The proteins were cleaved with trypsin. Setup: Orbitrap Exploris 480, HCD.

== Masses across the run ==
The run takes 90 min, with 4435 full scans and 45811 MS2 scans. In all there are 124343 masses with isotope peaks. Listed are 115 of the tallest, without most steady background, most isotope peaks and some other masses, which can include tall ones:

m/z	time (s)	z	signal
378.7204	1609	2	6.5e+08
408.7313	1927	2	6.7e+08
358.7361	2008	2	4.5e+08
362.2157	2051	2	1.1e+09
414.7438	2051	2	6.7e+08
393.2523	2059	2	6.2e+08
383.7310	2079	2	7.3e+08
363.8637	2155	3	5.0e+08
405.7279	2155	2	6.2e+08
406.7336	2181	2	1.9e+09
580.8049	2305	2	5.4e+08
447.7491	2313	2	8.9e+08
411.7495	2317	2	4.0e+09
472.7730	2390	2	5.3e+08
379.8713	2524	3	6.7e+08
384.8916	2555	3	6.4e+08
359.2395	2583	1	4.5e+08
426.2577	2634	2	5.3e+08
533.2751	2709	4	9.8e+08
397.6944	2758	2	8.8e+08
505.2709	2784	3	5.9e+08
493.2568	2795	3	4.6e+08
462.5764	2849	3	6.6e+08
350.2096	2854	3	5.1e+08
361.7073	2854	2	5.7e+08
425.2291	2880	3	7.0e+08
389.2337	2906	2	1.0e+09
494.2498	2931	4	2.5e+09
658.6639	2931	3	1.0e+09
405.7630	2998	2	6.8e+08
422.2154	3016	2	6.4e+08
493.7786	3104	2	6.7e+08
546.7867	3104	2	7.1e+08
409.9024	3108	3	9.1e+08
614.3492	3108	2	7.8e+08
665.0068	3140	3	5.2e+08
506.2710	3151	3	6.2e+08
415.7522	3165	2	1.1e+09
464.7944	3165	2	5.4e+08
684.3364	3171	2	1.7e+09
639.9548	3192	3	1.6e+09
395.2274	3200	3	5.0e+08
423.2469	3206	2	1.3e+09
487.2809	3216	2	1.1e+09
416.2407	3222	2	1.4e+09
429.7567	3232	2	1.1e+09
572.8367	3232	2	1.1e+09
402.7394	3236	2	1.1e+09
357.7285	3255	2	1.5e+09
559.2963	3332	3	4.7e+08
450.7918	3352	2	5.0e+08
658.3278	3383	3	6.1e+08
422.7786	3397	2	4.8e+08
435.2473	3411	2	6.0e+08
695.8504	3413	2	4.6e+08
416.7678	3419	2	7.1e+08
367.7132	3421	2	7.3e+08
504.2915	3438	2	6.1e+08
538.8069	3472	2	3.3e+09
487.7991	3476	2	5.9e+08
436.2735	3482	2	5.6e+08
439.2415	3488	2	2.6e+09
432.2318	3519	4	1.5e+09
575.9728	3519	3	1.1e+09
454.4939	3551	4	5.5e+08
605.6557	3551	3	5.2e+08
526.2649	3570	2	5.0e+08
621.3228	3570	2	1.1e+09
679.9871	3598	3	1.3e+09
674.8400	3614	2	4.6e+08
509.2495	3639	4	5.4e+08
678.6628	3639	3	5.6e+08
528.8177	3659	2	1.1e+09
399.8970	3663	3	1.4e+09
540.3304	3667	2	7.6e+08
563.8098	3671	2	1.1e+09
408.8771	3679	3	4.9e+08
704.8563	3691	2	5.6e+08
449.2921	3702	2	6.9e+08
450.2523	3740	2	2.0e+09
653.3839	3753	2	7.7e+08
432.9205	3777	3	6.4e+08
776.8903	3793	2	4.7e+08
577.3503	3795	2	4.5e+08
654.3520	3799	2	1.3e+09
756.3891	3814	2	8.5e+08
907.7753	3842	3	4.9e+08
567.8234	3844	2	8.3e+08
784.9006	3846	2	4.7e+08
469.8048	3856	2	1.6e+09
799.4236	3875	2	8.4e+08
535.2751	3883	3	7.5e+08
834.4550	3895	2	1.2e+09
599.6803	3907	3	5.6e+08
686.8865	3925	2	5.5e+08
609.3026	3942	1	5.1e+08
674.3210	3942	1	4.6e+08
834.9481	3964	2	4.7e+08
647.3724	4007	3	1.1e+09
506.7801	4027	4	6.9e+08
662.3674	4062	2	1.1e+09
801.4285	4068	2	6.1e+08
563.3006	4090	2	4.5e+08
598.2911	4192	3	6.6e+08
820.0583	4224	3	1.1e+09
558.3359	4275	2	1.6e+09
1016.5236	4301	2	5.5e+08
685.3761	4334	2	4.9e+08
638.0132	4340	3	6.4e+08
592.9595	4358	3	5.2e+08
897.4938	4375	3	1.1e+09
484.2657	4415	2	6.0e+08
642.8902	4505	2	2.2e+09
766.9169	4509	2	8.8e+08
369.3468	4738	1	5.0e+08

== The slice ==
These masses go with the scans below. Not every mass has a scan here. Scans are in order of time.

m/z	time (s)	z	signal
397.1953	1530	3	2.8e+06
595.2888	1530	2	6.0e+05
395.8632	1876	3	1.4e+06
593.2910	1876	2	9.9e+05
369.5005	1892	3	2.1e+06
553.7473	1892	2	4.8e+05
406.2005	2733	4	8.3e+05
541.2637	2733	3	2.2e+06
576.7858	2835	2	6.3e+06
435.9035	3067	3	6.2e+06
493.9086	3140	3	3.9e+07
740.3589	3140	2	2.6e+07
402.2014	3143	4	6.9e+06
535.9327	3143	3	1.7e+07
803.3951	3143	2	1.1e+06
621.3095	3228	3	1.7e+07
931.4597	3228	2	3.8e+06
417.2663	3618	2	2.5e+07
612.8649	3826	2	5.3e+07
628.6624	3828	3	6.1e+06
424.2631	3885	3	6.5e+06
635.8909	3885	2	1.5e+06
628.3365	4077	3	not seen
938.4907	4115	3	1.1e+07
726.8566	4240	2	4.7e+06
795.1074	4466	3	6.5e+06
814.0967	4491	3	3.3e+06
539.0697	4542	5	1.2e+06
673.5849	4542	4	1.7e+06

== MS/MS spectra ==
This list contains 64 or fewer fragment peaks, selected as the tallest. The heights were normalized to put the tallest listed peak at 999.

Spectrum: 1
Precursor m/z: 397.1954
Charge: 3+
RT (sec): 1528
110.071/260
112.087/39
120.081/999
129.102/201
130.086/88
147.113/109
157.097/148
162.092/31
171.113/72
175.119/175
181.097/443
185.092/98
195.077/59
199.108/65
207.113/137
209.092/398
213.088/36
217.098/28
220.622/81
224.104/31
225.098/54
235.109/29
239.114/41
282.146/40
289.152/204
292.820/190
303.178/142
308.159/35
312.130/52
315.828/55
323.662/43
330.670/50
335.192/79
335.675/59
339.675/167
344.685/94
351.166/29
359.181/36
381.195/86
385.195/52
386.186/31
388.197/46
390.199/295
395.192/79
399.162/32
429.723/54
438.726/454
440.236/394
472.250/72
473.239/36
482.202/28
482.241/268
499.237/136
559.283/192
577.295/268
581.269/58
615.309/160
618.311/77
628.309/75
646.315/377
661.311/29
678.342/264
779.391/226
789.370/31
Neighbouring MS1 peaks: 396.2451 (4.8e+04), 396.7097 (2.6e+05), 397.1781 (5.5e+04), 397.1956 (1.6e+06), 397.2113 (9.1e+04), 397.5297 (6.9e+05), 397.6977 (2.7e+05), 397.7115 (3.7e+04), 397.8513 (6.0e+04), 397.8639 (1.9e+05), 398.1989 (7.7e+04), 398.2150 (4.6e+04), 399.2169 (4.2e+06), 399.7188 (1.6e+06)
Plausible peptides: {"EPSPTTHHQR": "99%"}
Labelled peaks: 110.071 Imm-H | 112.087 Imm-R-NH3 | 157.097 int(PS-CO) | 175.119 y1+ | 185.092 int(PS) | 199.108 a2+ | 209.092 b2-H2O+ | 220.622 y3++ | 239.114 int(TH) | 282.146 int(PSP) | 289.152 y4++ | 292.820 y7+++ | 303.178 y2+ | 330.670 y5-H2O++ | 339.675 y5++ | 381.195 y6-H2O++ | 390.199 y6++ | 429.723 y7-H2O++ | 438.726 y7++ | 440.236 y3+ | 473.239 y8-H2O++ | 482.241 y8++ | 559.283 y4-H2O+ | 577.295 y4+ | 661.311 y5-NH3+ | 678.342 y5+ | 779.391 y6+

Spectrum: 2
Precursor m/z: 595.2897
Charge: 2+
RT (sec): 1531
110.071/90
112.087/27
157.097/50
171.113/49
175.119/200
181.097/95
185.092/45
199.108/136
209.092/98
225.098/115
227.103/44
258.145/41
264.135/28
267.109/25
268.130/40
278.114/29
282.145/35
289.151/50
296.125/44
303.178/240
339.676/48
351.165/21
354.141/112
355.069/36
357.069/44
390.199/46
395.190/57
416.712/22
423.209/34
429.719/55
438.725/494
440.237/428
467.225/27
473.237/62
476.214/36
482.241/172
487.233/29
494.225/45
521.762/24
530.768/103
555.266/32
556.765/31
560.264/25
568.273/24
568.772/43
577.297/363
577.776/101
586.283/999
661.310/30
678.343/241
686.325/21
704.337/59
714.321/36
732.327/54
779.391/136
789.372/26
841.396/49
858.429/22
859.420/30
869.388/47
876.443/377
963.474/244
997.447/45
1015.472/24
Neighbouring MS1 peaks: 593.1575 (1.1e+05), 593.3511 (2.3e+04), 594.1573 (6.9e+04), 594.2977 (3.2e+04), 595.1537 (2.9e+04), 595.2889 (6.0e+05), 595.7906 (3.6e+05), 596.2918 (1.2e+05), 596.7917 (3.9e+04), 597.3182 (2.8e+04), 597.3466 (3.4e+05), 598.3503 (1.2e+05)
Same neutral mass as scan 1, at another charge and at about the same time. Shared peaks include scan 1's y3+, y4+, y5+, y5++, y6+, y6++, y7++ and y8++.
Plausible peptides: {"EPSPTTHHQR": "99%"}
Labelled peaks: 110.071 Imm-H | 112.087 Imm-R-NH3 | 157.097 int(PS-CO) | 175.119 y1+ | 185.092 int(PS) | 199.108 a2+ | 209.092 b2-H2O+ | 227.103 b2+ | 264.135 int(PSP-H2O) | 282.145 int(PSP) | 296.125 b3-H2O+ | 303.178 y2+ | 339.676 y5++ | 390.199 y6++ | 423.209 y3-NH3+ | 429.719 y7-H2O++ | 438.725 y7++ | 440.237 y3+ | 473.237 y8-H2O++ | 482.241 y8++ | 494.225 b5-H2O+ | 521.762 y9-H2O++ | 530.768 y9++ | 560.264 y4-NH3+ | 577.297 y4+ | 586.283 precursor-H2O++ | 661.310 y5-NH3+ | 678.343 y5+ | 732.327 b7-H2O+ | 779.391 y6+ | 858.429 y7-H2O+ | 859.420 y7-NH3+ | 869.388 b8-H2O+ | 876.443 y7+ | 963.474 y8+ | 997.447 b9-H2O+

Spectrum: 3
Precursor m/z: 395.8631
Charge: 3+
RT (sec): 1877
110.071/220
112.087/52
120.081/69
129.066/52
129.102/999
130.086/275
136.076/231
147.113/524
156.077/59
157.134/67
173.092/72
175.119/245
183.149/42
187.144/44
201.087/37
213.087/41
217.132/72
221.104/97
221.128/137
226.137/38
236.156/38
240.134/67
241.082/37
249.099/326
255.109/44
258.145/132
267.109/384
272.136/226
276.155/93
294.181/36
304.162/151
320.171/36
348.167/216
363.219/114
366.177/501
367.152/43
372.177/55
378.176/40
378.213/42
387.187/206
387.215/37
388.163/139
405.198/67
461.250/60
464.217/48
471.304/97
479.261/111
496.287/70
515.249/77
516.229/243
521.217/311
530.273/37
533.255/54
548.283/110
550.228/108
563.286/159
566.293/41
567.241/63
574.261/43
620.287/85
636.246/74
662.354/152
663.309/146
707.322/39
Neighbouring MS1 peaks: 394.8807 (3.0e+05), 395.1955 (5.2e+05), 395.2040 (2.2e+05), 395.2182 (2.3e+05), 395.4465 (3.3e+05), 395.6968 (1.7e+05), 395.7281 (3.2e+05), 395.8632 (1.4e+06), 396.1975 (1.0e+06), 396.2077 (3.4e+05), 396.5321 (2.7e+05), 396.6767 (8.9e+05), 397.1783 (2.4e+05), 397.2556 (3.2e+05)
Plausible peptides: {"EHVLSSQEEK": "99%"}
Labelled peaks: 110.071 Imm-H | 129.102 y1-H2O+ | 130.086 y1-NH3+ | 147.113 y1+ | 240.134 b4++ | 249.099 b2-H2O+ | 258.145 y2-H2O+ | 267.109 b2+ | 276.155 y2+ | 348.167 b3-H2O+ | 366.177 b3+ | 387.187 y3-H2O+ | 405.198 y3+ | 461.250 b4-H2O+ | 479.261 b4+ | 515.249 y4-H2O+ | 516.229 y4-NH3+ | 533.255 y4+ | 548.283 b5-H2O+ | 566.293 b5+ | 620.287 y5+ | 707.322 y6+

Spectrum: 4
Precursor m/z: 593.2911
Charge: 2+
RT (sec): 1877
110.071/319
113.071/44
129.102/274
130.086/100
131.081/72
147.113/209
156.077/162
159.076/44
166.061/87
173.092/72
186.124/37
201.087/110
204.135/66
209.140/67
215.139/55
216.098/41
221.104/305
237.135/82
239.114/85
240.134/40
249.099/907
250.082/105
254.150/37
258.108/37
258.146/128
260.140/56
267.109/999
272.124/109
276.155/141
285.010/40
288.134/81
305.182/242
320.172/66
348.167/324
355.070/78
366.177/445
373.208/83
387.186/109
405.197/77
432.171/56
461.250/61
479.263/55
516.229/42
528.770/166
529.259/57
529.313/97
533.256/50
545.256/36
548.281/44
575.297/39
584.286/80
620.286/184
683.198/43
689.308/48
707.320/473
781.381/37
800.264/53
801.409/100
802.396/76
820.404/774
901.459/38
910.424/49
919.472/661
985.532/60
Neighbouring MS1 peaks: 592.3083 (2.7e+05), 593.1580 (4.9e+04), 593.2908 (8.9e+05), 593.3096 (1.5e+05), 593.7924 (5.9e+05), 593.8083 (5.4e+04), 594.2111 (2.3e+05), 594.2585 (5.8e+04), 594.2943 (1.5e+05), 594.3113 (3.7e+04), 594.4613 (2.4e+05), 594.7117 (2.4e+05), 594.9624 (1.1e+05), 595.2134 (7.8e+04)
The same neutral mass as scan 3, in a different charge state and at about the same time. The peaks in common include scan 3's b3+, b4+, y1+, y2+, y3+, y4+, y5+ and y6+.
Plausible peptides: {"EHVLSSQEEK": "99%"}
Labelled peaks: 110.071 Imm-H | 129.102 y1-H2O+ | 130.086 y1-NH3+ | 147.113 y1+ | 209.140 int(HV-CO) | 216.098 int(SQ) | 237.135 int(HV) | 239.114 a2+ | 249.099 b2-H2O+ | 258.108 int(QE) | 258.146 y2-H2O+ | 267.109 b2+ | 276.155 y2+ | 348.167 b3-H2O+ | 366.177 b3+ | 387.186 y3-H2O+ | 405.197 y3+ | 432.171 int(SSQE) | 461.250 b4-H2O+ | 479.263 b4+ | 516.229 y4-NH3+ | 528.770 y9++ | 533.256 y4+ | 548.281 b5-H2O+ | 584.286 precursor-H2O++ | 620.286 y5+ | 689.308 y6-H2O+ | 707.320 y6+ | 781.381 b7+ | 802.396 y7-H2O+ | 820.404 y7+ | 901.459 y8-H2O+ | 910.424 b8+ | 919.472 y8+

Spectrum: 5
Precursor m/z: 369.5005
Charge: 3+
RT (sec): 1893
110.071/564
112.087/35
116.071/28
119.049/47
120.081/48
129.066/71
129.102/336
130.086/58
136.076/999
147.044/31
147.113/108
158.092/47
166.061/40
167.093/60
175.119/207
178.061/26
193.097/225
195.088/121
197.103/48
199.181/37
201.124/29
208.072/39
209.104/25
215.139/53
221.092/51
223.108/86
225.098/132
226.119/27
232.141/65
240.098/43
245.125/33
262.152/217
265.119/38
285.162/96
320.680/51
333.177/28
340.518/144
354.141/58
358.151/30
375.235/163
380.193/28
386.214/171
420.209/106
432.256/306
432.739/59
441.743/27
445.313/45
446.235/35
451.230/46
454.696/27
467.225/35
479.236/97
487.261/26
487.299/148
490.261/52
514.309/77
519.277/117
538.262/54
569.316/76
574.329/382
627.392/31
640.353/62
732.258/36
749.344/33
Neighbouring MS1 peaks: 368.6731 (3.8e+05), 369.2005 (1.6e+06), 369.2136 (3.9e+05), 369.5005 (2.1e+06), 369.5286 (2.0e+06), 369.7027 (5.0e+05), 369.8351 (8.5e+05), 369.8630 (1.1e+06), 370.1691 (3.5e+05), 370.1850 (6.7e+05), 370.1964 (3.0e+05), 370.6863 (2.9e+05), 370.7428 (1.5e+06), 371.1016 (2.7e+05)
Plausible peptides: {"YGHGDSDLSR": "99%"}
Labelled peaks: 110.071 Imm-H | 112.087 Imm-R-NH3 | 136.076 Imm-Y | 158.092 y1-NH3+ | 167.093 int(GH-CO) | 175.119 y1+ | 193.097 a2+ | 195.088 int(GH) | 201.124 int(LS) | 221.092 b2+ | 245.125 y2-NH3+ | 262.152 y2+ | 358.151 b3+ | 375.235 y3+ | 490.261 y4+ | 732.258 b7+ | 749.344 y7+

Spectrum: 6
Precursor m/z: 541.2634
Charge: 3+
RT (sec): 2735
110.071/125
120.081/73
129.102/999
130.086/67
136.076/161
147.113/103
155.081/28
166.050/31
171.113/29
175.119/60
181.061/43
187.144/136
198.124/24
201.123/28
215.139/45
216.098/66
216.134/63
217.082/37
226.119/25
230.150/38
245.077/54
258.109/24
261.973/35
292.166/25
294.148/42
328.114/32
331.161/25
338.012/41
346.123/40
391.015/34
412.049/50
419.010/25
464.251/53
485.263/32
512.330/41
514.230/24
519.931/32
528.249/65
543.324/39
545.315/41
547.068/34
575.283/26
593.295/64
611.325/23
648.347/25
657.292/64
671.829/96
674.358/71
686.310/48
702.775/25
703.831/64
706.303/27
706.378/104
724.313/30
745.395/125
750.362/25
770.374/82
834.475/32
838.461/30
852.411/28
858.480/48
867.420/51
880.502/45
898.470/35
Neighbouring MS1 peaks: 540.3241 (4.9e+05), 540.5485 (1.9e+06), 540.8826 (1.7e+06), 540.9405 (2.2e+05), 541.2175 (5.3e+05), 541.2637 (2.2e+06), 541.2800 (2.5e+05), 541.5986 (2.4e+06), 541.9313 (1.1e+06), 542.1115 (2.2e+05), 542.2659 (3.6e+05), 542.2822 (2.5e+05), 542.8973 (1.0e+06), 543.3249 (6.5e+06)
Plausible peptides: {"SKDETYKLESFM[Oxidation]K": "99%"}
Labelled peaks: 120.081 Imm-F | 129.102 y1-H2O+ | 130.086 y1-NH3+ | 136.076 Imm-Y | 147.113 y1+ | 198.124 b2-H2O+ | 216.134 b2+ | 230.150 y2-CH4SO+ | 294.148 y2+ | 328.114 int(DET-H2O) | 331.161 b3+ | 346.123 int(DET) | 464.251 y4-CH4SO+ | 519.931 precursor-CH4SO+++ | 528.249 y4+ | 593.295 y5-CH4SO+ | 657.292 y5+ | 671.829 y11-CH4SO++ | 703.831 y11++ | 706.303 b6-H2O+ | 706.378 y6-CH4SO+ | 724.313 b6+ | 770.374 y6+ | 834.475 y7-CH4SO+ | 852.411 b7+ | 898.470 y7+

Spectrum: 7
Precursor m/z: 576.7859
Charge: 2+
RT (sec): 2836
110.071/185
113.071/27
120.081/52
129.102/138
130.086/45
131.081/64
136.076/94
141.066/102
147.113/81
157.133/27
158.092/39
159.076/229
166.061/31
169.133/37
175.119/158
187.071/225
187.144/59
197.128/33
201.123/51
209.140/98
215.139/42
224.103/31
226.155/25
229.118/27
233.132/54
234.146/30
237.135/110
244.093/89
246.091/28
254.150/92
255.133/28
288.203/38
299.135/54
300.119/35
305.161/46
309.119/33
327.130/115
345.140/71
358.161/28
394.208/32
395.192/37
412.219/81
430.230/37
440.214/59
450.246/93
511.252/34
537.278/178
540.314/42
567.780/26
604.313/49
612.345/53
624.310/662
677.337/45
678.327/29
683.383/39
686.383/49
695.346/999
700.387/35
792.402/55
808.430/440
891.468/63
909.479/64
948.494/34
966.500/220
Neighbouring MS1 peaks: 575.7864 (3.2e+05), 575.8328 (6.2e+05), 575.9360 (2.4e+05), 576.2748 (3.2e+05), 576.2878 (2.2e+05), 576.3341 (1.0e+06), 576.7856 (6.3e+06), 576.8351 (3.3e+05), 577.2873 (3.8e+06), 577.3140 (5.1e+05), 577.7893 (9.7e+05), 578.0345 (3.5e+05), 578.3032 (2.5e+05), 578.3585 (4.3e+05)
Plausible peptides: {"GEGTLASSGAFR": "99%"}
Labelled peaks: 120.081 Imm-F | 158.092 y1-NH3+ | 159.076 a2+ | 175.119 y1+ | 187.071 b2+ | 187.144 int(TL-CO) | 197.128 int(TL-H2O) | 215.139 int(TL) | 244.093 b3+ | 305.161 y2-NH3+ | 327.130 b4-H2O+ | 345.140 b4+ | 440.214 b5-H2O+ | 450.246 y4+ | 511.252 b6-H2O+ | 537.278 y5+ | 567.780 precursor-H2O++ | 624.310 y6+ | 677.337 y7-H2O+ | 695.346 y7+ | 808.430 y8+ | 891.468 y9-H2O+ | 909.479 y9+ | 948.494 y10-H2O+ | 966.500 y10+

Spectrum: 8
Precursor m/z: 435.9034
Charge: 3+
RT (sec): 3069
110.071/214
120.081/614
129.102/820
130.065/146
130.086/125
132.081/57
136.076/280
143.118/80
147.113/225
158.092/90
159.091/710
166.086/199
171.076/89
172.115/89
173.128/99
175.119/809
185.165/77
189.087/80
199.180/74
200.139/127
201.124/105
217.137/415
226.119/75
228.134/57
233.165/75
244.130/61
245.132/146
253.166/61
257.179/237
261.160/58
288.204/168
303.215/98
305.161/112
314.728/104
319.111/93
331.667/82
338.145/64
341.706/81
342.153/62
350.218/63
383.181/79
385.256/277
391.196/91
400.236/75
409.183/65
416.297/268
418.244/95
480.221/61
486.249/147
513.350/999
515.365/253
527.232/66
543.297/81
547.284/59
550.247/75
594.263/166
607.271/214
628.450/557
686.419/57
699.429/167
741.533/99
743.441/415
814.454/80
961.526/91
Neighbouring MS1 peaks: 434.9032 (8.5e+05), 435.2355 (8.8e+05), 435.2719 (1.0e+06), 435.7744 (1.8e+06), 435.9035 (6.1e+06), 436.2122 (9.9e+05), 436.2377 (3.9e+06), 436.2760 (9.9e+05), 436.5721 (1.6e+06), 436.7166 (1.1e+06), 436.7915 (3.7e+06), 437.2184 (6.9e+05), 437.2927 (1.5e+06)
Plausible peptides: {"TDKFDWPIRK": "99%"}
Labelled peaks: 120.081 Imm-F | 129.102 y1-H2O+ | 130.086 y1-NH3+ | 147.113 y1+ | 159.091 Imm-W | 189.087 a2+ | 200.139 y3-NH3++ | 257.179 y4++ | 303.215 y2+ | 341.706 y5-NH3++ | 350.218 y5++ | 391.196 int(DKF) | 416.297 y3+ | 513.350 y4+ | 607.271 b5+ | 699.429 y5+ | 814.454 y6+ | 961.526 y7+

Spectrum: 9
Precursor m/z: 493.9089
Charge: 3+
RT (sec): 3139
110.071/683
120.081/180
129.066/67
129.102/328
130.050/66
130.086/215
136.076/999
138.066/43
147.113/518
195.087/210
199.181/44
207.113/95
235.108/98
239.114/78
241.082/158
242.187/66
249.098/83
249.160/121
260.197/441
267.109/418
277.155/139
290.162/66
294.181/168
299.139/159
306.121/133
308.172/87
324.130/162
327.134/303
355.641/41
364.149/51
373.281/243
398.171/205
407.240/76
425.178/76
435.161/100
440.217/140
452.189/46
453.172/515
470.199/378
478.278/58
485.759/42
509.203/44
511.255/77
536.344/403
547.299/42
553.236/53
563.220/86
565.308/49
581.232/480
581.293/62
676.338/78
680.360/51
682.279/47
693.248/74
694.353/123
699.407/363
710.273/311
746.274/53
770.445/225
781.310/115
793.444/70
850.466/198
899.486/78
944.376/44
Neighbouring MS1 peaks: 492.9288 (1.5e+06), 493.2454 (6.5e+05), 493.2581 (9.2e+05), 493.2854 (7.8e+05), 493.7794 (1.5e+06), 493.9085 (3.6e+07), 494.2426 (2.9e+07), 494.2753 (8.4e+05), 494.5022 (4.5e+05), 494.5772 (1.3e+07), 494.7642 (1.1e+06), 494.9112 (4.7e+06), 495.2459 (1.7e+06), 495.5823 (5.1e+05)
Plausible peptides: {"HEGEQEAYYILK": "99%"}
Labelled peaks: 110.071 Imm-H | 129.102 y1-H2O+ | 130.086 y1-NH3+ | 136.076 Imm-Y | 147.113 y1+ | 207.113 int(AY-CO) | 235.108 int(AY) | 239.114 a2+ | 242.187 y2-H2O+ | 249.098 b2-H2O+ | 249.160 int(YI-CO) | 260.197 y2+ | 267.109 b2+ | 277.155 int(YI) | 299.139 int(YY-CO) | 306.121 b3-H2O+ | 324.130 b3+ | 327.134 int(YY) | 355.641 b6++ | 364.149 int(EAY) | 373.281 y3+ | 398.171 int(AYY) | 425.178 a4+ | 435.161 b4-H2O+ | 440.217 int(YYI) | 453.172 b4+ | 511.255 int(AYYI) | 536.344 y4+ | 553.236 a5+ | 563.220 b5-H2O+ | 581.232 b5+ | 682.279 a6+ | 693.248 b6-NH3+ | 699.407 y5+ | 710.273 b6+ | 770.445 y6+ | 781.310 b7+ | 899.486 y7+ | 944.376 b8+

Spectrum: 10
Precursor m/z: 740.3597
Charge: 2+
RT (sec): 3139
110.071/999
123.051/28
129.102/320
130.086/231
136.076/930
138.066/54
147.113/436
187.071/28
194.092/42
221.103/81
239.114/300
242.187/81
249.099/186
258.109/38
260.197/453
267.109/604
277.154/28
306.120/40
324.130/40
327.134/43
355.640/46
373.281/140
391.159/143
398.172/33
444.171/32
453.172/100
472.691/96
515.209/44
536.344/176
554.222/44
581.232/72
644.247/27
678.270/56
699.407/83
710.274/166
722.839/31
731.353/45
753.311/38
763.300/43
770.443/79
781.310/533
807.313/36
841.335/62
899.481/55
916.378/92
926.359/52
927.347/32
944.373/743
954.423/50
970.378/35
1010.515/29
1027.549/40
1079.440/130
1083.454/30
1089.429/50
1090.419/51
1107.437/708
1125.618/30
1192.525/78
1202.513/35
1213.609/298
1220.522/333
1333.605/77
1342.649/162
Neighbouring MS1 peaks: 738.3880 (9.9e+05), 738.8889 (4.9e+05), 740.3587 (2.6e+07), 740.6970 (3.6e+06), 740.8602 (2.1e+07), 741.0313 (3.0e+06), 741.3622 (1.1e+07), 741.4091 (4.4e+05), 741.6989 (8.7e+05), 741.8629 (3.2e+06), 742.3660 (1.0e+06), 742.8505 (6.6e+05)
Same neutral mass as scan 9, in a different charge state and at about the same time. Shared peaks include scan 9's b8+, y1+, y2+, y3+, y4+, y5+, y6+ and y7+.
Plausible peptides: {"HEGEQEAYYILK": "99%"}
Labelled peaks: 110.071 Imm-H | 129.102 y1-H2O+ | 130.086 y1-NH3+ | 136.076 Imm-Y | 147.113 y1+ | 187.071 int(EG) | 239.114 a2+ | 242.187 y2-H2O+ | 249.099 b2-H2O+ | 258.109 int(EQ) | 260.197 y2+ | 267.109 b2+ | 277.154 int(YI) | 306.120 b3-H2O+ | 324.130 b3+ | 327.134 int(YY) | 355.640 b6++ | 373.281 y3+ | 391.159 b7++ | 398.172 int(AYY) | 444.171 int(EGEQ) | 453.172 b4+ | 472.691 b8++ | 536.344 y4+ | 554.222 b9++ | 581.232 b5+ | 699.407 y5+ | 710.274 b6+ | 731.353 precursor-H2O++ | 753.311 a7+ | 763.300 b7-H2O+ | 770.443 y6+ | 781.310 b7+ | 899.481 y7+ | 916.378 a8+ | 926.359 b8-H2O+ | 927.347 b8-NH3+ | 944.373 b8+ | 1010.515 y8-NH3+ | 1027.549 y8+ | 1079.440 a9+ | 1089.429 b9-H2O+ | 1090.419 b9-NH3+ | 1107.437 b9+ | 1192.525 a10+ | 1202.513 b10-H2O+ | 1213.609 y10+ | 1220.522 b10+ | 1333.605 b11+ | 1342.649 y11+

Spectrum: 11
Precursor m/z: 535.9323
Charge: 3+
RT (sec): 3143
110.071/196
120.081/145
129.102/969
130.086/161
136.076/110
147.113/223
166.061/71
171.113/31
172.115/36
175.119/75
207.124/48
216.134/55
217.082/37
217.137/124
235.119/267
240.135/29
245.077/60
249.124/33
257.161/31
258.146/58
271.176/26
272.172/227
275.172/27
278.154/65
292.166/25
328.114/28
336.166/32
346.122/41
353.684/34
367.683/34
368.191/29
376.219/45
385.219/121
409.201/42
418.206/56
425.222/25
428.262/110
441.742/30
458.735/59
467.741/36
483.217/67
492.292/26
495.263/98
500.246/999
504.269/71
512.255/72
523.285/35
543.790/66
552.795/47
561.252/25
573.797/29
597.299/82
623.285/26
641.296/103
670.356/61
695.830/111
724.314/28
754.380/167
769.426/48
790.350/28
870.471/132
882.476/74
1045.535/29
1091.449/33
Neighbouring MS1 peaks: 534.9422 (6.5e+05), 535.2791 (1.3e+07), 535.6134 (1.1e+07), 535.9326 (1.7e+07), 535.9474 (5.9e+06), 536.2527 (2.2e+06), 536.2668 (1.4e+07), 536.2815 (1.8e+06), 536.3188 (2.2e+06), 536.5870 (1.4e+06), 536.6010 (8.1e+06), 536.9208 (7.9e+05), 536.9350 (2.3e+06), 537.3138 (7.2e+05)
Relative to scan 6, the neutral mass is about 15.99 Da lighter. The peaks in common include that scan's b2+, b6+ and y1+. Shifted by that mass: that scan's y2+ to 278.154, y4+ to 512.255, y5+ to 641.296, y6+ to 754.380, y7+ to 882.476.
Plausible peptides: {"SKDETYKLESFMK": "99%"}
Labelled peaks: 120.081 Imm-F | 129.102 y1-H2O+ | 130.086 y1-NH3+ | 136.076 Imm-Y | 147.113 y1+ | 216.134 b2+ | 278.154 y2+ | 328.114 int(DET-H2O) | 346.122 int(DET) | 425.222 y3+ | 441.742 y7++ | 512.255 y4+ | 561.252 b5+ | 573.797 y9++ | 623.285 y5-H2O+ | 641.296 y5+ | 695.830 y11++ | 724.314 b6+ | 754.380 y6+ | 882.476 y7+ | 1045.535 y8+
Another precursor seems to contribute: RLDDPHTVFFTQK (3+, m/z 535.28): 275.172 y2+ | 376.219 y3+ | 385.219 b3+ | 500.246 b4+ | 523.285 y4+ | 597.299 b5+ | 670.356 y5+ | 769.426 y6+ | 870.471 y7+

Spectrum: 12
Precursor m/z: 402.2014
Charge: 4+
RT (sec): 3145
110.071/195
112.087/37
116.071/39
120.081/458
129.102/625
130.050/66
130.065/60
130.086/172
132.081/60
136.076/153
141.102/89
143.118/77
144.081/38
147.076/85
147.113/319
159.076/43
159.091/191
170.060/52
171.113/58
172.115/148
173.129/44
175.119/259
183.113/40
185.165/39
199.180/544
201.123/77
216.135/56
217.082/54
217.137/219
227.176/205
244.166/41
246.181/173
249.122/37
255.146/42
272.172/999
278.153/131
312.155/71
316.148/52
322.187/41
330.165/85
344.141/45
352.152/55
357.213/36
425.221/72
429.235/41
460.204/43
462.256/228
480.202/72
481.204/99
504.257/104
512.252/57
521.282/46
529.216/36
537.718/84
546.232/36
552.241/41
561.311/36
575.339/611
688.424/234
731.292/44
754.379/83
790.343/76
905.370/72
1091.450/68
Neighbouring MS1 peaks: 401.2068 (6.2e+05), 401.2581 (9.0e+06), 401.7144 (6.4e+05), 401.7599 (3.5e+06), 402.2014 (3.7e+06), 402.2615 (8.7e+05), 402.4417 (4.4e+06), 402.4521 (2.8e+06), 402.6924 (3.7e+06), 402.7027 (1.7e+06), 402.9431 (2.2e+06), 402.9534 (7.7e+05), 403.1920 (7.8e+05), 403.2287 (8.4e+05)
Same neutral mass as scan 11, in a different charge state and at about the same time. Shared peaks include that scan's b2+, y1+, y2+, y3+, y4+ and y6+.
Plausible peptides: {"SKDETYKLESFMK": "99%"}
Labelled peaks: 120.081 Imm-F | 129.102 y1-H2O+ | 130.086 y1-NH3+ | 136.076 Imm-Y | 147.113 y1+ | 216.135 b2+ | 278.153 y2+ | 425.221 y3+ | 460.204 b4+ | 512.252 y4+ | 754.379 y6+

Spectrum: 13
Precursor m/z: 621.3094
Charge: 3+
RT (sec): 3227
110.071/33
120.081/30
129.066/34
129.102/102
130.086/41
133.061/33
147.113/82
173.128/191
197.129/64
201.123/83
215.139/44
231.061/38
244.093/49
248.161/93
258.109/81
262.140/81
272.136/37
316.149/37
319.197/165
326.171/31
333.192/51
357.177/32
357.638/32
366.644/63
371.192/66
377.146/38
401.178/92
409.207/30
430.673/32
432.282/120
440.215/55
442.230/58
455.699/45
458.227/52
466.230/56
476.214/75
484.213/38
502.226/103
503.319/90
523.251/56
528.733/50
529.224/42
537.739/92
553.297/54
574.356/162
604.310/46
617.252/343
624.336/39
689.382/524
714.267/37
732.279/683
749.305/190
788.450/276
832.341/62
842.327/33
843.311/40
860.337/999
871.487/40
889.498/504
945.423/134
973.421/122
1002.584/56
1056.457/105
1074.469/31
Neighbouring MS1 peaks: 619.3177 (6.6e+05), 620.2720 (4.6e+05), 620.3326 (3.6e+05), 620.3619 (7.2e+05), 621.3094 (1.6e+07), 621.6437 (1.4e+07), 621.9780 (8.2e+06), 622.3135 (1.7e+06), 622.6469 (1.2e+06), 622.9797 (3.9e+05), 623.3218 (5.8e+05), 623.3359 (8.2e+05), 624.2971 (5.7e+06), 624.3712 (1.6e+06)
Plausible peptides: {"RDETDDQITVDAALATK": "99%"}
Labelled peaks: 129.102 y1-H2O+ | 130.086 y1-NH3+ | 147.113 y1+ | 173.128 int(TV-CO) | 197.129 int(IT-H2O) | 201.123 int(TV) | 215.139 int(IT) | 231.061 int(DD) | 244.093 int(DQ) | 248.161 y2+ | 258.109 int(DAA) | 272.136 b2+ | 316.149 int(TVD) | 319.197 y3+ | 357.177 int(DQI) | 357.638 b6-H2O++ | 366.644 b6++ | 371.192 int(DAAL) | 401.178 b3+ | 430.673 b7++ | 432.282 y4+ | 458.227 int(DQIT) | 484.213 b4-H2O+ | 502.226 b4+ | 503.319 y5+ | 528.733 b9-H2O++ | 529.224 b9-NH3++ | 537.739 b9++ | 574.356 y6+ | 617.252 b5+ | 689.382 y7+ | 714.267 b6-H2O+ | 732.279 b6+ | 788.450 y8+ | 832.341 a7+ | 842.327 b7-H2O+ | 843.311 b7-NH3+ | 860.337 b7+ | 871.487 y9-H2O+ | 889.498 y9+ | 945.423 a8+ | 973.421 b8+ | 1002.584 y10+ | 1056.457 b9-H2O+ | 1074.469 b9+

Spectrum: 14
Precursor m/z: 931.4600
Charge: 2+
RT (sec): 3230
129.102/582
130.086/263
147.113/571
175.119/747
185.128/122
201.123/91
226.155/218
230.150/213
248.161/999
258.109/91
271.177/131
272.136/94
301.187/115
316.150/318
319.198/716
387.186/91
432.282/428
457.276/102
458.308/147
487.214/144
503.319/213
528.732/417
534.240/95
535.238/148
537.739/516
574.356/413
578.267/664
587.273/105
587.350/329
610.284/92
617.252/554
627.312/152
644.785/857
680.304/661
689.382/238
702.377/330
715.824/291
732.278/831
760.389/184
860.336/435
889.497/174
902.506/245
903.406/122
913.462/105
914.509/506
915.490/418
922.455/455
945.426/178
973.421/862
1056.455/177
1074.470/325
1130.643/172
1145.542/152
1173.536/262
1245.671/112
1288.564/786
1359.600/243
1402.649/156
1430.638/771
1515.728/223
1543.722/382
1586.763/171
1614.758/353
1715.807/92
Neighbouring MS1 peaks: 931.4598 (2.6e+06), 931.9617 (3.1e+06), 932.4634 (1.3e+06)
Same neutral mass as scan 13, at another charge and at about the same time. The peaks in common include that scan's y1+, y2+, y3+, y4+, y5+, y6+, y7+ and y9+.
Plausible peptides: {"RDETDDQITVDAALATK": "99%"}
Labelled peaks: 129.102 y1-H2O+ | 130.086 y1-NH3+ | 147.113 y1+ | 185.128 int(AL) | 201.123 int(TV) | 230.150 y2-H2O+ | 248.161 y2+ | 258.109 int(DAA) | 272.136 b2+ | 301.187 y3-H2O+ | 316.150 int(TVD) | 319.198 y3+ | 387.186 int(TVDA) | 432.282 y4+ | 487.214 b8++ | 503.319 y5+ | 528.732 b9-H2O++ | 537.739 b9++ | 574.356 y6+ | 578.267 b10-H2O++ | 587.273 b10++ | 617.252 b5+ | 644.785 b11++ | 680.304 b12++ | 689.382 y7+ | 715.824 b13++ | 732.278 b6+ | 860.336 b7+ | 889.497 y9+ | 922.455 precursor-H2O++ | 945.426 a8+ | 973.421 b8+ | 1056.455 b9-H2O+ | 1074.470 b9+ | 1130.643 y11+ | 1145.542 a10+ | 1173.536 b10+ | 1245.671 y12+ | 1288.564 b11+ | 1359.600 b12+ | 1402.649 a13+ | 1430.638 b13+ | 1515.728 a14+ | 1543.722 b14+ | 1586.763 a15+ | 1614.758 b15+ | 1715.807 b16+

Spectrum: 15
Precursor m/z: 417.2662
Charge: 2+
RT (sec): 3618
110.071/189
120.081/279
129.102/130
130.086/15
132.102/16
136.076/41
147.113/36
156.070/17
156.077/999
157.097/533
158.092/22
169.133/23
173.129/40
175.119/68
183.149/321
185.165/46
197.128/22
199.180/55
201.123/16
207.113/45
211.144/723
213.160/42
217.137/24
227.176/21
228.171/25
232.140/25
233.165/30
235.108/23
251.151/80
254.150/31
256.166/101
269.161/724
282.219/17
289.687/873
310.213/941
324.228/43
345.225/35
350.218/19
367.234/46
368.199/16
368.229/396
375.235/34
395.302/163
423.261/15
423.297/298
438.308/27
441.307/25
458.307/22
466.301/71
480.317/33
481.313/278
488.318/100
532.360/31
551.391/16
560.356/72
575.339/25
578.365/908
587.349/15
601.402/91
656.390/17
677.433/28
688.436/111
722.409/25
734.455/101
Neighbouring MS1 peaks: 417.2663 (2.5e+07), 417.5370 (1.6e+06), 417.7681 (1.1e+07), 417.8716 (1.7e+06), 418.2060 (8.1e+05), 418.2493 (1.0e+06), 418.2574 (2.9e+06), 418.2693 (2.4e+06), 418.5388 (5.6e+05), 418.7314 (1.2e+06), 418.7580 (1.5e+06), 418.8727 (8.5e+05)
Plausible peptides: {"VGVPLVLH": "99%"}
Labelled peaks: 110.071 Imm-H | 129.102 a2+ | 156.077 y1+ | 157.097 b2+ | 169.133 int(VP-CO) | 183.149 int(PL-CO) | 185.165 int(LV-CO) | 197.128 int(VP) | 211.144 int(PL) | 213.160 int(LV) | 228.171 a3+ | 251.151 y2-H2O+ | 254.150 int(GVP) | 256.166 b3+ | 269.161 y2+ | 289.687 y5++ | 310.213 int(VPL) | 350.218 y3-H2O+ | 367.234 int(GVPL) | 368.229 y3+ | 423.297 int(PLVL) | 438.308 a5+ | 466.301 b5+ | 481.313 y4+ | 578.365 y5+ | 677.433 y6+ | 734.455 y7+

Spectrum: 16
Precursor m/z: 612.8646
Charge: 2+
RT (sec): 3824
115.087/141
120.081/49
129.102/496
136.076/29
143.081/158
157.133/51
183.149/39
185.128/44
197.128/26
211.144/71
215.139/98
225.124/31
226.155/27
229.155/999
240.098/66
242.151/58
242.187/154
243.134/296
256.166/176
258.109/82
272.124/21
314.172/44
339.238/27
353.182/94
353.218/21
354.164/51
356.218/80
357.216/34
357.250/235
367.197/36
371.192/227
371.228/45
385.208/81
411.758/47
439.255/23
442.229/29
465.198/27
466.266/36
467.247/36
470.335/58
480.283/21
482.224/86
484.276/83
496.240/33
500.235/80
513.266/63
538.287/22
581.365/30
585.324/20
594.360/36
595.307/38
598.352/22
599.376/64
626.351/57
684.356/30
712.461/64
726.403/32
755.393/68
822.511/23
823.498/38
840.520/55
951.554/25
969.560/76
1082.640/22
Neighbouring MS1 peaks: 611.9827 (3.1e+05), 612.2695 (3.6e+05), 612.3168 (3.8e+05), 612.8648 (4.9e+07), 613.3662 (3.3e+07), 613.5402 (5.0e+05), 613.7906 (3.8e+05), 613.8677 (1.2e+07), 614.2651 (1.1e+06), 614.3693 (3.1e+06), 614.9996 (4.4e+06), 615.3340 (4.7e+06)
Plausible peptides: {"AALEQLELKPI": "99%"}
Labelled peaks: 115.087 a2+ | 143.081 b2+ | 157.133 int(AL-CO) | 185.128 int(AL) | 211.144 y2-H2O+ | 215.139 int(LE-CO) | 225.124 int(LE-H2O) | 226.155 int(KP) | 229.155 y2+ | 240.098 int(EQ-H2O) | 242.151 int(QL) | 242.187 int(LK) | 243.134 int(LE) | 256.166 b3+ | 258.109 int(EQ) | 314.172 int(ALE) | 339.238 y3-H2O+ | 353.182 int(LEQ-H2O) | 353.218 int(ELK-H2O) | 356.218 int(LEL) | 357.216 a4+ | 357.250 y3+ | 367.197 b4-H2O+ | 371.192 int(LEQ) | 371.228 int(ELK) | 385.208 b4+ | 411.758 y7-H2O++ | 442.229 int(ALEQ) | 470.335 y4+ | 484.276 int(LEQL) | 496.240 b5-NH3+ | 500.235 int(EQLE) | 513.266 b5+ | 581.365 y5-H2O+ | 598.352 a6+ | 599.376 y5+ | 626.351 b6+ | 712.461 y6+ | 755.393 b7+ | 822.511 y7-H2O+ | 823.498 y7-NH3+ | 840.520 y7+ | 951.554 y8-H2O+ | 969.560 y8+ | 1082.640 y9+

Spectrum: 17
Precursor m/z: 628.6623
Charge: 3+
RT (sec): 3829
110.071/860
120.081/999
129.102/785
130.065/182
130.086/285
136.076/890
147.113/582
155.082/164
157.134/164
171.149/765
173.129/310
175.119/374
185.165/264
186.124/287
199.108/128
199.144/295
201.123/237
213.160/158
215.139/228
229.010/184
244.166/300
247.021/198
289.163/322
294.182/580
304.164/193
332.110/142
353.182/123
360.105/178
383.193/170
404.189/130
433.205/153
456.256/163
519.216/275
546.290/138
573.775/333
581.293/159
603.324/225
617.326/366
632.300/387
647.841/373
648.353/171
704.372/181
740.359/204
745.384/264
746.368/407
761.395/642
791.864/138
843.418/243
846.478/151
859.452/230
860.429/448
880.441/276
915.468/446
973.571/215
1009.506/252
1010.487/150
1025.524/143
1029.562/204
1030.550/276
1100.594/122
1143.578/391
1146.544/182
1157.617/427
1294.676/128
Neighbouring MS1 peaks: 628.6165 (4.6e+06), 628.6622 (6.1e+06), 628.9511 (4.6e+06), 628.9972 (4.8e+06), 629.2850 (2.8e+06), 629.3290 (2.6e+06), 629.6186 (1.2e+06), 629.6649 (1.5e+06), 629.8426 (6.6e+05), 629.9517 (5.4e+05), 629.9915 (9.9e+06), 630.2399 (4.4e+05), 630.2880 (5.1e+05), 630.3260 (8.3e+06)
Plausible peptides: {"VVYPMHGAGIIEAIEER": "99%"}
Labelled peaks: 110.071 Imm-H | 136.076 Imm-Y | 171.149 a2+ | 175.119 y1+ | 199.144 b2+ | 304.164 y2+ | 433.205 y3+ | 546.290 y4+ | 617.326 y5+ | 647.841 y12++ | 746.368 y6+ | 843.418 y15++ | 859.452 y7+ | 1025.524 b10+ | 1029.562 y9+ | 1100.594 y10+ | 1157.617 y11+ | 1294.676 y12+

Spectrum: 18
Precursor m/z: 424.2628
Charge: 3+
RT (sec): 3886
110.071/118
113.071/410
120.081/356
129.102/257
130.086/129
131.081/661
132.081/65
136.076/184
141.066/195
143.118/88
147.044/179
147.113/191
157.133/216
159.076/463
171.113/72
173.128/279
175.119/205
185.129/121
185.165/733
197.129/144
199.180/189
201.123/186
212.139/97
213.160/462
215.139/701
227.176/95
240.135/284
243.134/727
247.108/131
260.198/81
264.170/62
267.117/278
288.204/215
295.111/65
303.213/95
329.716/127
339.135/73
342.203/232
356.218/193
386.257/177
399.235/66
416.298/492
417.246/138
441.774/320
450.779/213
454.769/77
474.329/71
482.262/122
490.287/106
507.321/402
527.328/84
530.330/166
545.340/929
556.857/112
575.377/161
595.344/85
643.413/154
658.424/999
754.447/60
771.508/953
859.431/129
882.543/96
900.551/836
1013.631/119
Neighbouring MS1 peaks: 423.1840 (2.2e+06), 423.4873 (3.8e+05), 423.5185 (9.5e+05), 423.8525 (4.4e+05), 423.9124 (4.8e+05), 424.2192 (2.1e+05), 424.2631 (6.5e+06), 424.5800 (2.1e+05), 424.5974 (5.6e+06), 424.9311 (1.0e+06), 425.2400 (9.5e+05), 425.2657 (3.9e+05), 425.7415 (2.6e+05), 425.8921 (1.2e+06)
Plausible peptides: {"GTVLELLEIRK": "99%"}
Labelled peaks: 129.102 y1-H2O+ | 130.086 y1-NH3+ | 131.081 a2+ | 141.066 b2-H2O+ | 147.113 y1+ | 159.076 b2+ | 173.128 int(TV-CO) | 185.165 int(VL-CO) | 199.180 int(LL-CO) | 201.123 int(TV) | 213.160 int(VL) | 215.139 int(LE-CO) | 227.176 int(LL) | 240.135 b3-H2O+ | 243.134 int(LE) | 264.170 y4-H2O++ | 303.213 y2+ | 329.716 y5++ | 342.203 int(VLE) | 356.218 int(LEL) | 386.257 y6++ | 399.235 int(EIR) | 416.298 y3+ | 441.774 y7-H2O++ | 450.779 y7++ | 482.262 b5-H2O+ | 507.321 y8++ | 527.328 y4-H2O+ | 545.340 y4+ | 556.857 y9++ | 595.344 b6-H2O+ | 658.424 y5+ | 771.508 y6+ | 882.543 y7-H2O+ | 900.551 y7+ | 1013.631 y8+

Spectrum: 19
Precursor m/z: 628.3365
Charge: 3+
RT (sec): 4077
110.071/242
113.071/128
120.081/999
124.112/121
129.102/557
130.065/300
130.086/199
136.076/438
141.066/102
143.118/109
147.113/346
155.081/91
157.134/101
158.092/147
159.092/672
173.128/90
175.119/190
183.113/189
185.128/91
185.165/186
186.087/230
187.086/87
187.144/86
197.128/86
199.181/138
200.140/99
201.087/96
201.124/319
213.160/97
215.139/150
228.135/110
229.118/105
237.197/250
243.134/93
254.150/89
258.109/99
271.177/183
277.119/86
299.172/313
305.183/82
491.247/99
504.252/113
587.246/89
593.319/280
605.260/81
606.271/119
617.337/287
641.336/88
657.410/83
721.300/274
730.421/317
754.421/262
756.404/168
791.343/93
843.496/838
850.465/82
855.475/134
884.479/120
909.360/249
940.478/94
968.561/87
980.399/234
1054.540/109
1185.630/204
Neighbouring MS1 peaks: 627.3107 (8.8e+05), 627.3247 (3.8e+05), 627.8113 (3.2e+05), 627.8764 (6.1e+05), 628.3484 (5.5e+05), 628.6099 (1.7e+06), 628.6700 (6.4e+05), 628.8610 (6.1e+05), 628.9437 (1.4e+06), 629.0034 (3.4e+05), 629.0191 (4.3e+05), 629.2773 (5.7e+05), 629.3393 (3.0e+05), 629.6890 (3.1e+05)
Plausible peptides: {"EVASTLNEALVMDHLLK": "90%"}
Labelled peaks: 110.071 Imm-H | 129.102 y1-H2O+ | 130.086 y1-NH3+ | 147.113 y1+ | 187.144 y3++ | 201.124 a2+ | 229.118 b2+ | 756.404 y6+ | 855.475 y7+ | 968.561 y8+

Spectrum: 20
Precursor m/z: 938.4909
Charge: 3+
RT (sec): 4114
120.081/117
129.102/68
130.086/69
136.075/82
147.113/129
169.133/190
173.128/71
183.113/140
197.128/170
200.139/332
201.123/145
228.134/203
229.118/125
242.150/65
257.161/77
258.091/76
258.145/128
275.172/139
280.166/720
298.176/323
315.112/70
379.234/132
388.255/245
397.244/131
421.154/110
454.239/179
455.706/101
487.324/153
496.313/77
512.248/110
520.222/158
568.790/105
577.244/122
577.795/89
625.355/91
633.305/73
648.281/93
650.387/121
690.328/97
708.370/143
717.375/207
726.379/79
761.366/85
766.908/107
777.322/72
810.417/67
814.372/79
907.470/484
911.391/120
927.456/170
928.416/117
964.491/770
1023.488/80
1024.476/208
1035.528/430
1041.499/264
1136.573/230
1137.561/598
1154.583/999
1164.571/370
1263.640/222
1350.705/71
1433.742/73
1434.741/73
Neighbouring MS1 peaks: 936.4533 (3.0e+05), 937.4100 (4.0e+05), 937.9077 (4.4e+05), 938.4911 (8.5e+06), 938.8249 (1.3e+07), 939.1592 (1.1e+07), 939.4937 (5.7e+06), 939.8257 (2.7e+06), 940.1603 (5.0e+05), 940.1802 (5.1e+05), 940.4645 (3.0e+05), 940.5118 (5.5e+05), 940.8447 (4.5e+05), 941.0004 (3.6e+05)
Plausible peptides: {"QVFTEEGHLIPVTVVEAGPC[Carbamidomethyl]YVIQK": "99%"}
Labelled peaks: 120.081 Imm-F | 129.102 y1-H2O+ | 130.086 y1-NH3+ | 136.075 Imm-Y | 147.113 y1+ | 169.133 int(PV-CO) | 173.128 int(VT-CO) | 183.113 int(VT-H2O) | 197.128 int(PV) | 200.139 a2+ | 201.123 int(VT) | 228.134 b2+ | 229.118 int(VE) | 242.150 int(IQ) | 257.161 y2-H2O+ | 258.091 int(PC[Carbamidomethyl]) | 258.145 y2-NH3+ | 275.172 y2+ | 280.166 int(PVT-H2O) | 298.176 int(PVT) | 315.112 int(GPC[Carbamidomethyl]) | 388.255 y3+ | 397.244 int(PVTV) | 421.154 int(PC[Carbamidomethyl]Y) | 454.239 y7++ | 455.706 b8-H2O++ | 487.324 y4+ | 496.313 int(PVTVV) | 512.248 b9-H2O++ | 520.222 int(PC[Carbamidomethyl]YV) | 568.790 b10-H2O++ | 577.795 b10++ | 625.355 int(PVTVVE) | 633.305 int(PC[Carbamidomethyl]YVI) | 650.387 y5+ | 717.375 b13-H2O++ | 726.379 b13++ | 761.366 int(PC[Carbamidomethyl]YVIQ) | 766.908 b14-H2O++ | 810.417 y6+ | 907.470 y7+ | 911.391 b8-NH3+ | 928.416 b8+ | 964.491 y8+ | 1023.488 b9-H2O+ | 1024.476 b9-NH3+ | 1035.528 y9+ | 1041.499 b9+ | 1136.573 b10-H2O+ | 1137.561 b10-NH3+ | 1154.583 b10+ | 1164.571 y10+ | 1263.640 y11+ | 1350.705 b12+ | 1433.742 b13-H2O+ | 1434.741 b13-H2O+ 13C

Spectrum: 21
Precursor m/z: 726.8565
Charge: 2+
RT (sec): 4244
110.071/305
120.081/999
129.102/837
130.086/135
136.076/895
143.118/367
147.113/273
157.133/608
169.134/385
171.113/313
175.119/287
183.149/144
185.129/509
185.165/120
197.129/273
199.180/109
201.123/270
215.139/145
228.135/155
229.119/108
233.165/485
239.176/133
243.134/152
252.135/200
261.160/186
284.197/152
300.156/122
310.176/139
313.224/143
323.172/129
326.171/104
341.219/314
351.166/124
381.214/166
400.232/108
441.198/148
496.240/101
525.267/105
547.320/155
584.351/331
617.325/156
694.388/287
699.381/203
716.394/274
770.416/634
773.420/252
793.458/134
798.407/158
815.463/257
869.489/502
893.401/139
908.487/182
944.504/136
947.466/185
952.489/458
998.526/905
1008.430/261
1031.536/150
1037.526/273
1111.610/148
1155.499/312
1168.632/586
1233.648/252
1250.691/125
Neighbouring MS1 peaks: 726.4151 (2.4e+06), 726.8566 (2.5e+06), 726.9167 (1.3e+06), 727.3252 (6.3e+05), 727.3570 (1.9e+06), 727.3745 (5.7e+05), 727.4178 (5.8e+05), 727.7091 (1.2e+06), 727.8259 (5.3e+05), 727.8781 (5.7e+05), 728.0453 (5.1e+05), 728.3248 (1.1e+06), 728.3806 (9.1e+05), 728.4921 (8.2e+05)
Plausible peptides: {"ALIFDSYFDAYK": "99%"}
Labelled peaks: 120.081 Imm-F | 129.102 y1-H2O+ | 130.086 y1-NH3+ | 136.076 Imm-Y | 147.113 y1+ | 157.133 a2+ | 185.129 b2+ | 310.176 y2+ | 381.214 y3+ | 496.240 y4+ | 893.401 y7+ | 1008.430 y8+ | 1155.499 y9+

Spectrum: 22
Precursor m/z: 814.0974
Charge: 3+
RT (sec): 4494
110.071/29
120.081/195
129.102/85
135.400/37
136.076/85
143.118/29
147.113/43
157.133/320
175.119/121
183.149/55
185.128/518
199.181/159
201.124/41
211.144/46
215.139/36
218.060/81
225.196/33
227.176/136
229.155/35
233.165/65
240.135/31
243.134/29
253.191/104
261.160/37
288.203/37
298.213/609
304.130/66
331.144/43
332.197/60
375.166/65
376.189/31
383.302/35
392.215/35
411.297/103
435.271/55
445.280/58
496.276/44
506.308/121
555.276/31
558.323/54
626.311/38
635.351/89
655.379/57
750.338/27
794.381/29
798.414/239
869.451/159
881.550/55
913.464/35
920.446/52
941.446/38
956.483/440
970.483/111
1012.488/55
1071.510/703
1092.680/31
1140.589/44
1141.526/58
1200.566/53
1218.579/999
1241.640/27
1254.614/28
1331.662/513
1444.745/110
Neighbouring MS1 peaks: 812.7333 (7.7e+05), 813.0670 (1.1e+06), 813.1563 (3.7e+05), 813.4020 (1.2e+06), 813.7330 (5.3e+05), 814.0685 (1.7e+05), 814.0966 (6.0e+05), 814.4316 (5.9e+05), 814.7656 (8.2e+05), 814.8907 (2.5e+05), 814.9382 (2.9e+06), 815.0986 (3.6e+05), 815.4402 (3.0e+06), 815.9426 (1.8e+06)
Plausible peptides: {"GC[Carbamidomethyl]IVNITSIAGLTGLGSSIAYSASK": "90%"}
Labelled peaks: 129.102 y1-H2O+ | 136.076 Imm-Y | 147.113 y1+ | 218.060 b2+ | 331.144 b3+ | 392.215 y4+ | 555.276 y5+ | 626.311 y6+ | 913.464 y9+ | 970.483 y10+ | 1140.589 y12+ | 1241.640 y13+
Another precursor seems to contribute: AIILFDSAYEAFIR (2+, m/z 814.94): 175.119 y1+ | 185.128 b2+ | 288.203 y2+ | 298.213 b3+ | 411.297 b4+ | 435.271 y3+ | 506.308 y4+ | 635.351 y5+ | 798.414 y6+ | 869.451 y7+ | 956.483 y8+ | 1071.510 y9+ | 1218.579 y10+ | 1331.662 y11+ | 1444.745 y12+

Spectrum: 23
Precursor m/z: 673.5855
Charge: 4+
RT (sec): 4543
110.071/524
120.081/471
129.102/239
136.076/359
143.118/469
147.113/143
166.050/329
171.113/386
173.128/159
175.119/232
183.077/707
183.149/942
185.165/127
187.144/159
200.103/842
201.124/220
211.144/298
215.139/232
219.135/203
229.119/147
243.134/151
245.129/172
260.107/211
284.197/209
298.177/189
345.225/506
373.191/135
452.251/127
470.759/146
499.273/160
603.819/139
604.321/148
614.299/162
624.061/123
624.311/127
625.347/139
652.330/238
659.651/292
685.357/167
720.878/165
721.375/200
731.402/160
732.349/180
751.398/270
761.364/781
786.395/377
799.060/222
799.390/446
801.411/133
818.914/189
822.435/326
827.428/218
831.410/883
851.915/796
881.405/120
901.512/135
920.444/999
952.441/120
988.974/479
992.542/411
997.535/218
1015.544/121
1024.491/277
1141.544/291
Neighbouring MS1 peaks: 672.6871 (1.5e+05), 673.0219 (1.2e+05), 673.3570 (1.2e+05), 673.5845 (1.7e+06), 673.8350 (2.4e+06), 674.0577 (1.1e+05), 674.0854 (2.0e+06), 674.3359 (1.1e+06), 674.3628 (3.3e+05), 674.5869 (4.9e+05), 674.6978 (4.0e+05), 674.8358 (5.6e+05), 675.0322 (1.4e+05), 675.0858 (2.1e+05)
Plausible peptides: {"AQPISFAHHMMAYAQMFLRDLGR": "99%"}
Labelled peaks: 110.071 Imm-H | 120.081 Imm-F | 136.076 Imm-Y | 143.118 int(LG-CO) | 171.113 int(LG) | 173.128 int(IS-CO) | 175.119 y1+ | 183.077 b2-NH3+ | 183.149 int(PI-CO) | 200.103 b2+ | 201.124 int(IS) | 211.144 int(PI) | 229.119 int(DL) | 298.177 int(PIS) | 345.225 y3+ | 603.819 y10++ | 604.321 y10++ 13C | 659.651 y16+++ | 685.357 y11++ | 720.878 y12++ | 721.375 y12++ 13C | 732.349 y18+++ | 761.364 y19+++ | 786.395 y13++ | 799.060 y20+++ | 799.390 y20+++ 13C | 831.410 y21+++ | 851.915 y14++ | 920.444 y15++ | 988.974 y16++ | 1024.491 y17++ | 1141.544 y19++
Another precursor seems to contribute: VC[Carbamidomethyl]IVTGAASGIGLAVAEAFSK (3+, m/z 674.36): 147.113 y1+ | 260.107 b2+ | 373.191 b3+ | 452.251 y4+ | 652.330 y6+ | 751.398 y7+ | 822.435 y8+ | 992.542 y10+

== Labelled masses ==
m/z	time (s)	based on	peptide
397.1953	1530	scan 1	EPSPTTHHQR
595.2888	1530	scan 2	EPSPTTHHQR
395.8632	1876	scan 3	EHVLSSQEEK
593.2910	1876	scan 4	EHVLSSQEEK
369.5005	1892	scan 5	YGHGDSDLSR
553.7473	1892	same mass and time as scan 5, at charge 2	YGHGDSDLSR
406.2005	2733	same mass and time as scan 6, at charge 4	SKDETYKLESFM[Oxidation]K
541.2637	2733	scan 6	SKDETYKLESFM[Oxidation]K
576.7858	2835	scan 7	GEGTLASSGAFR
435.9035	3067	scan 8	TDKFDWPIRK
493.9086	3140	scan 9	HEGEQEAYYILK
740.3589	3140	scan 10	HEGEQEAYYILK
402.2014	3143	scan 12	SKDETYKLESFMK
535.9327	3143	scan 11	SKDETYKLESFMK
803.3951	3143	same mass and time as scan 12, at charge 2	SKDETYKLESFMK
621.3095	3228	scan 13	RDETDDQITVDAALATK
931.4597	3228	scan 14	RDETDDQITVDAALATK
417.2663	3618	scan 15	VGVPLVLH
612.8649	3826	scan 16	AALEQLELKPI
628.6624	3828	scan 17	VVYPMHGAGIIEAIEER
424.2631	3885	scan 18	GTVLELLEIRK
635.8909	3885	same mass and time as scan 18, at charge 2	GTVLELLEIRK
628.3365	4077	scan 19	EVASTLNEALVMDHLLK
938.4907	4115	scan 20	QVFTEEGHLIPVTVVEAGPC[Carbamidomethyl]YVIQK
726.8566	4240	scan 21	ALIFDSYFDAYK
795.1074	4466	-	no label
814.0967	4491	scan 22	GC[Carbamidomethyl]IVNITSIAGLTGLGSSIAYSASK
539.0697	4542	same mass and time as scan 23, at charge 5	AQPISFAHHMMAYAQMFLRDLGR
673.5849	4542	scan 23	AQPISFAHHMMAYAQMFLRDLGR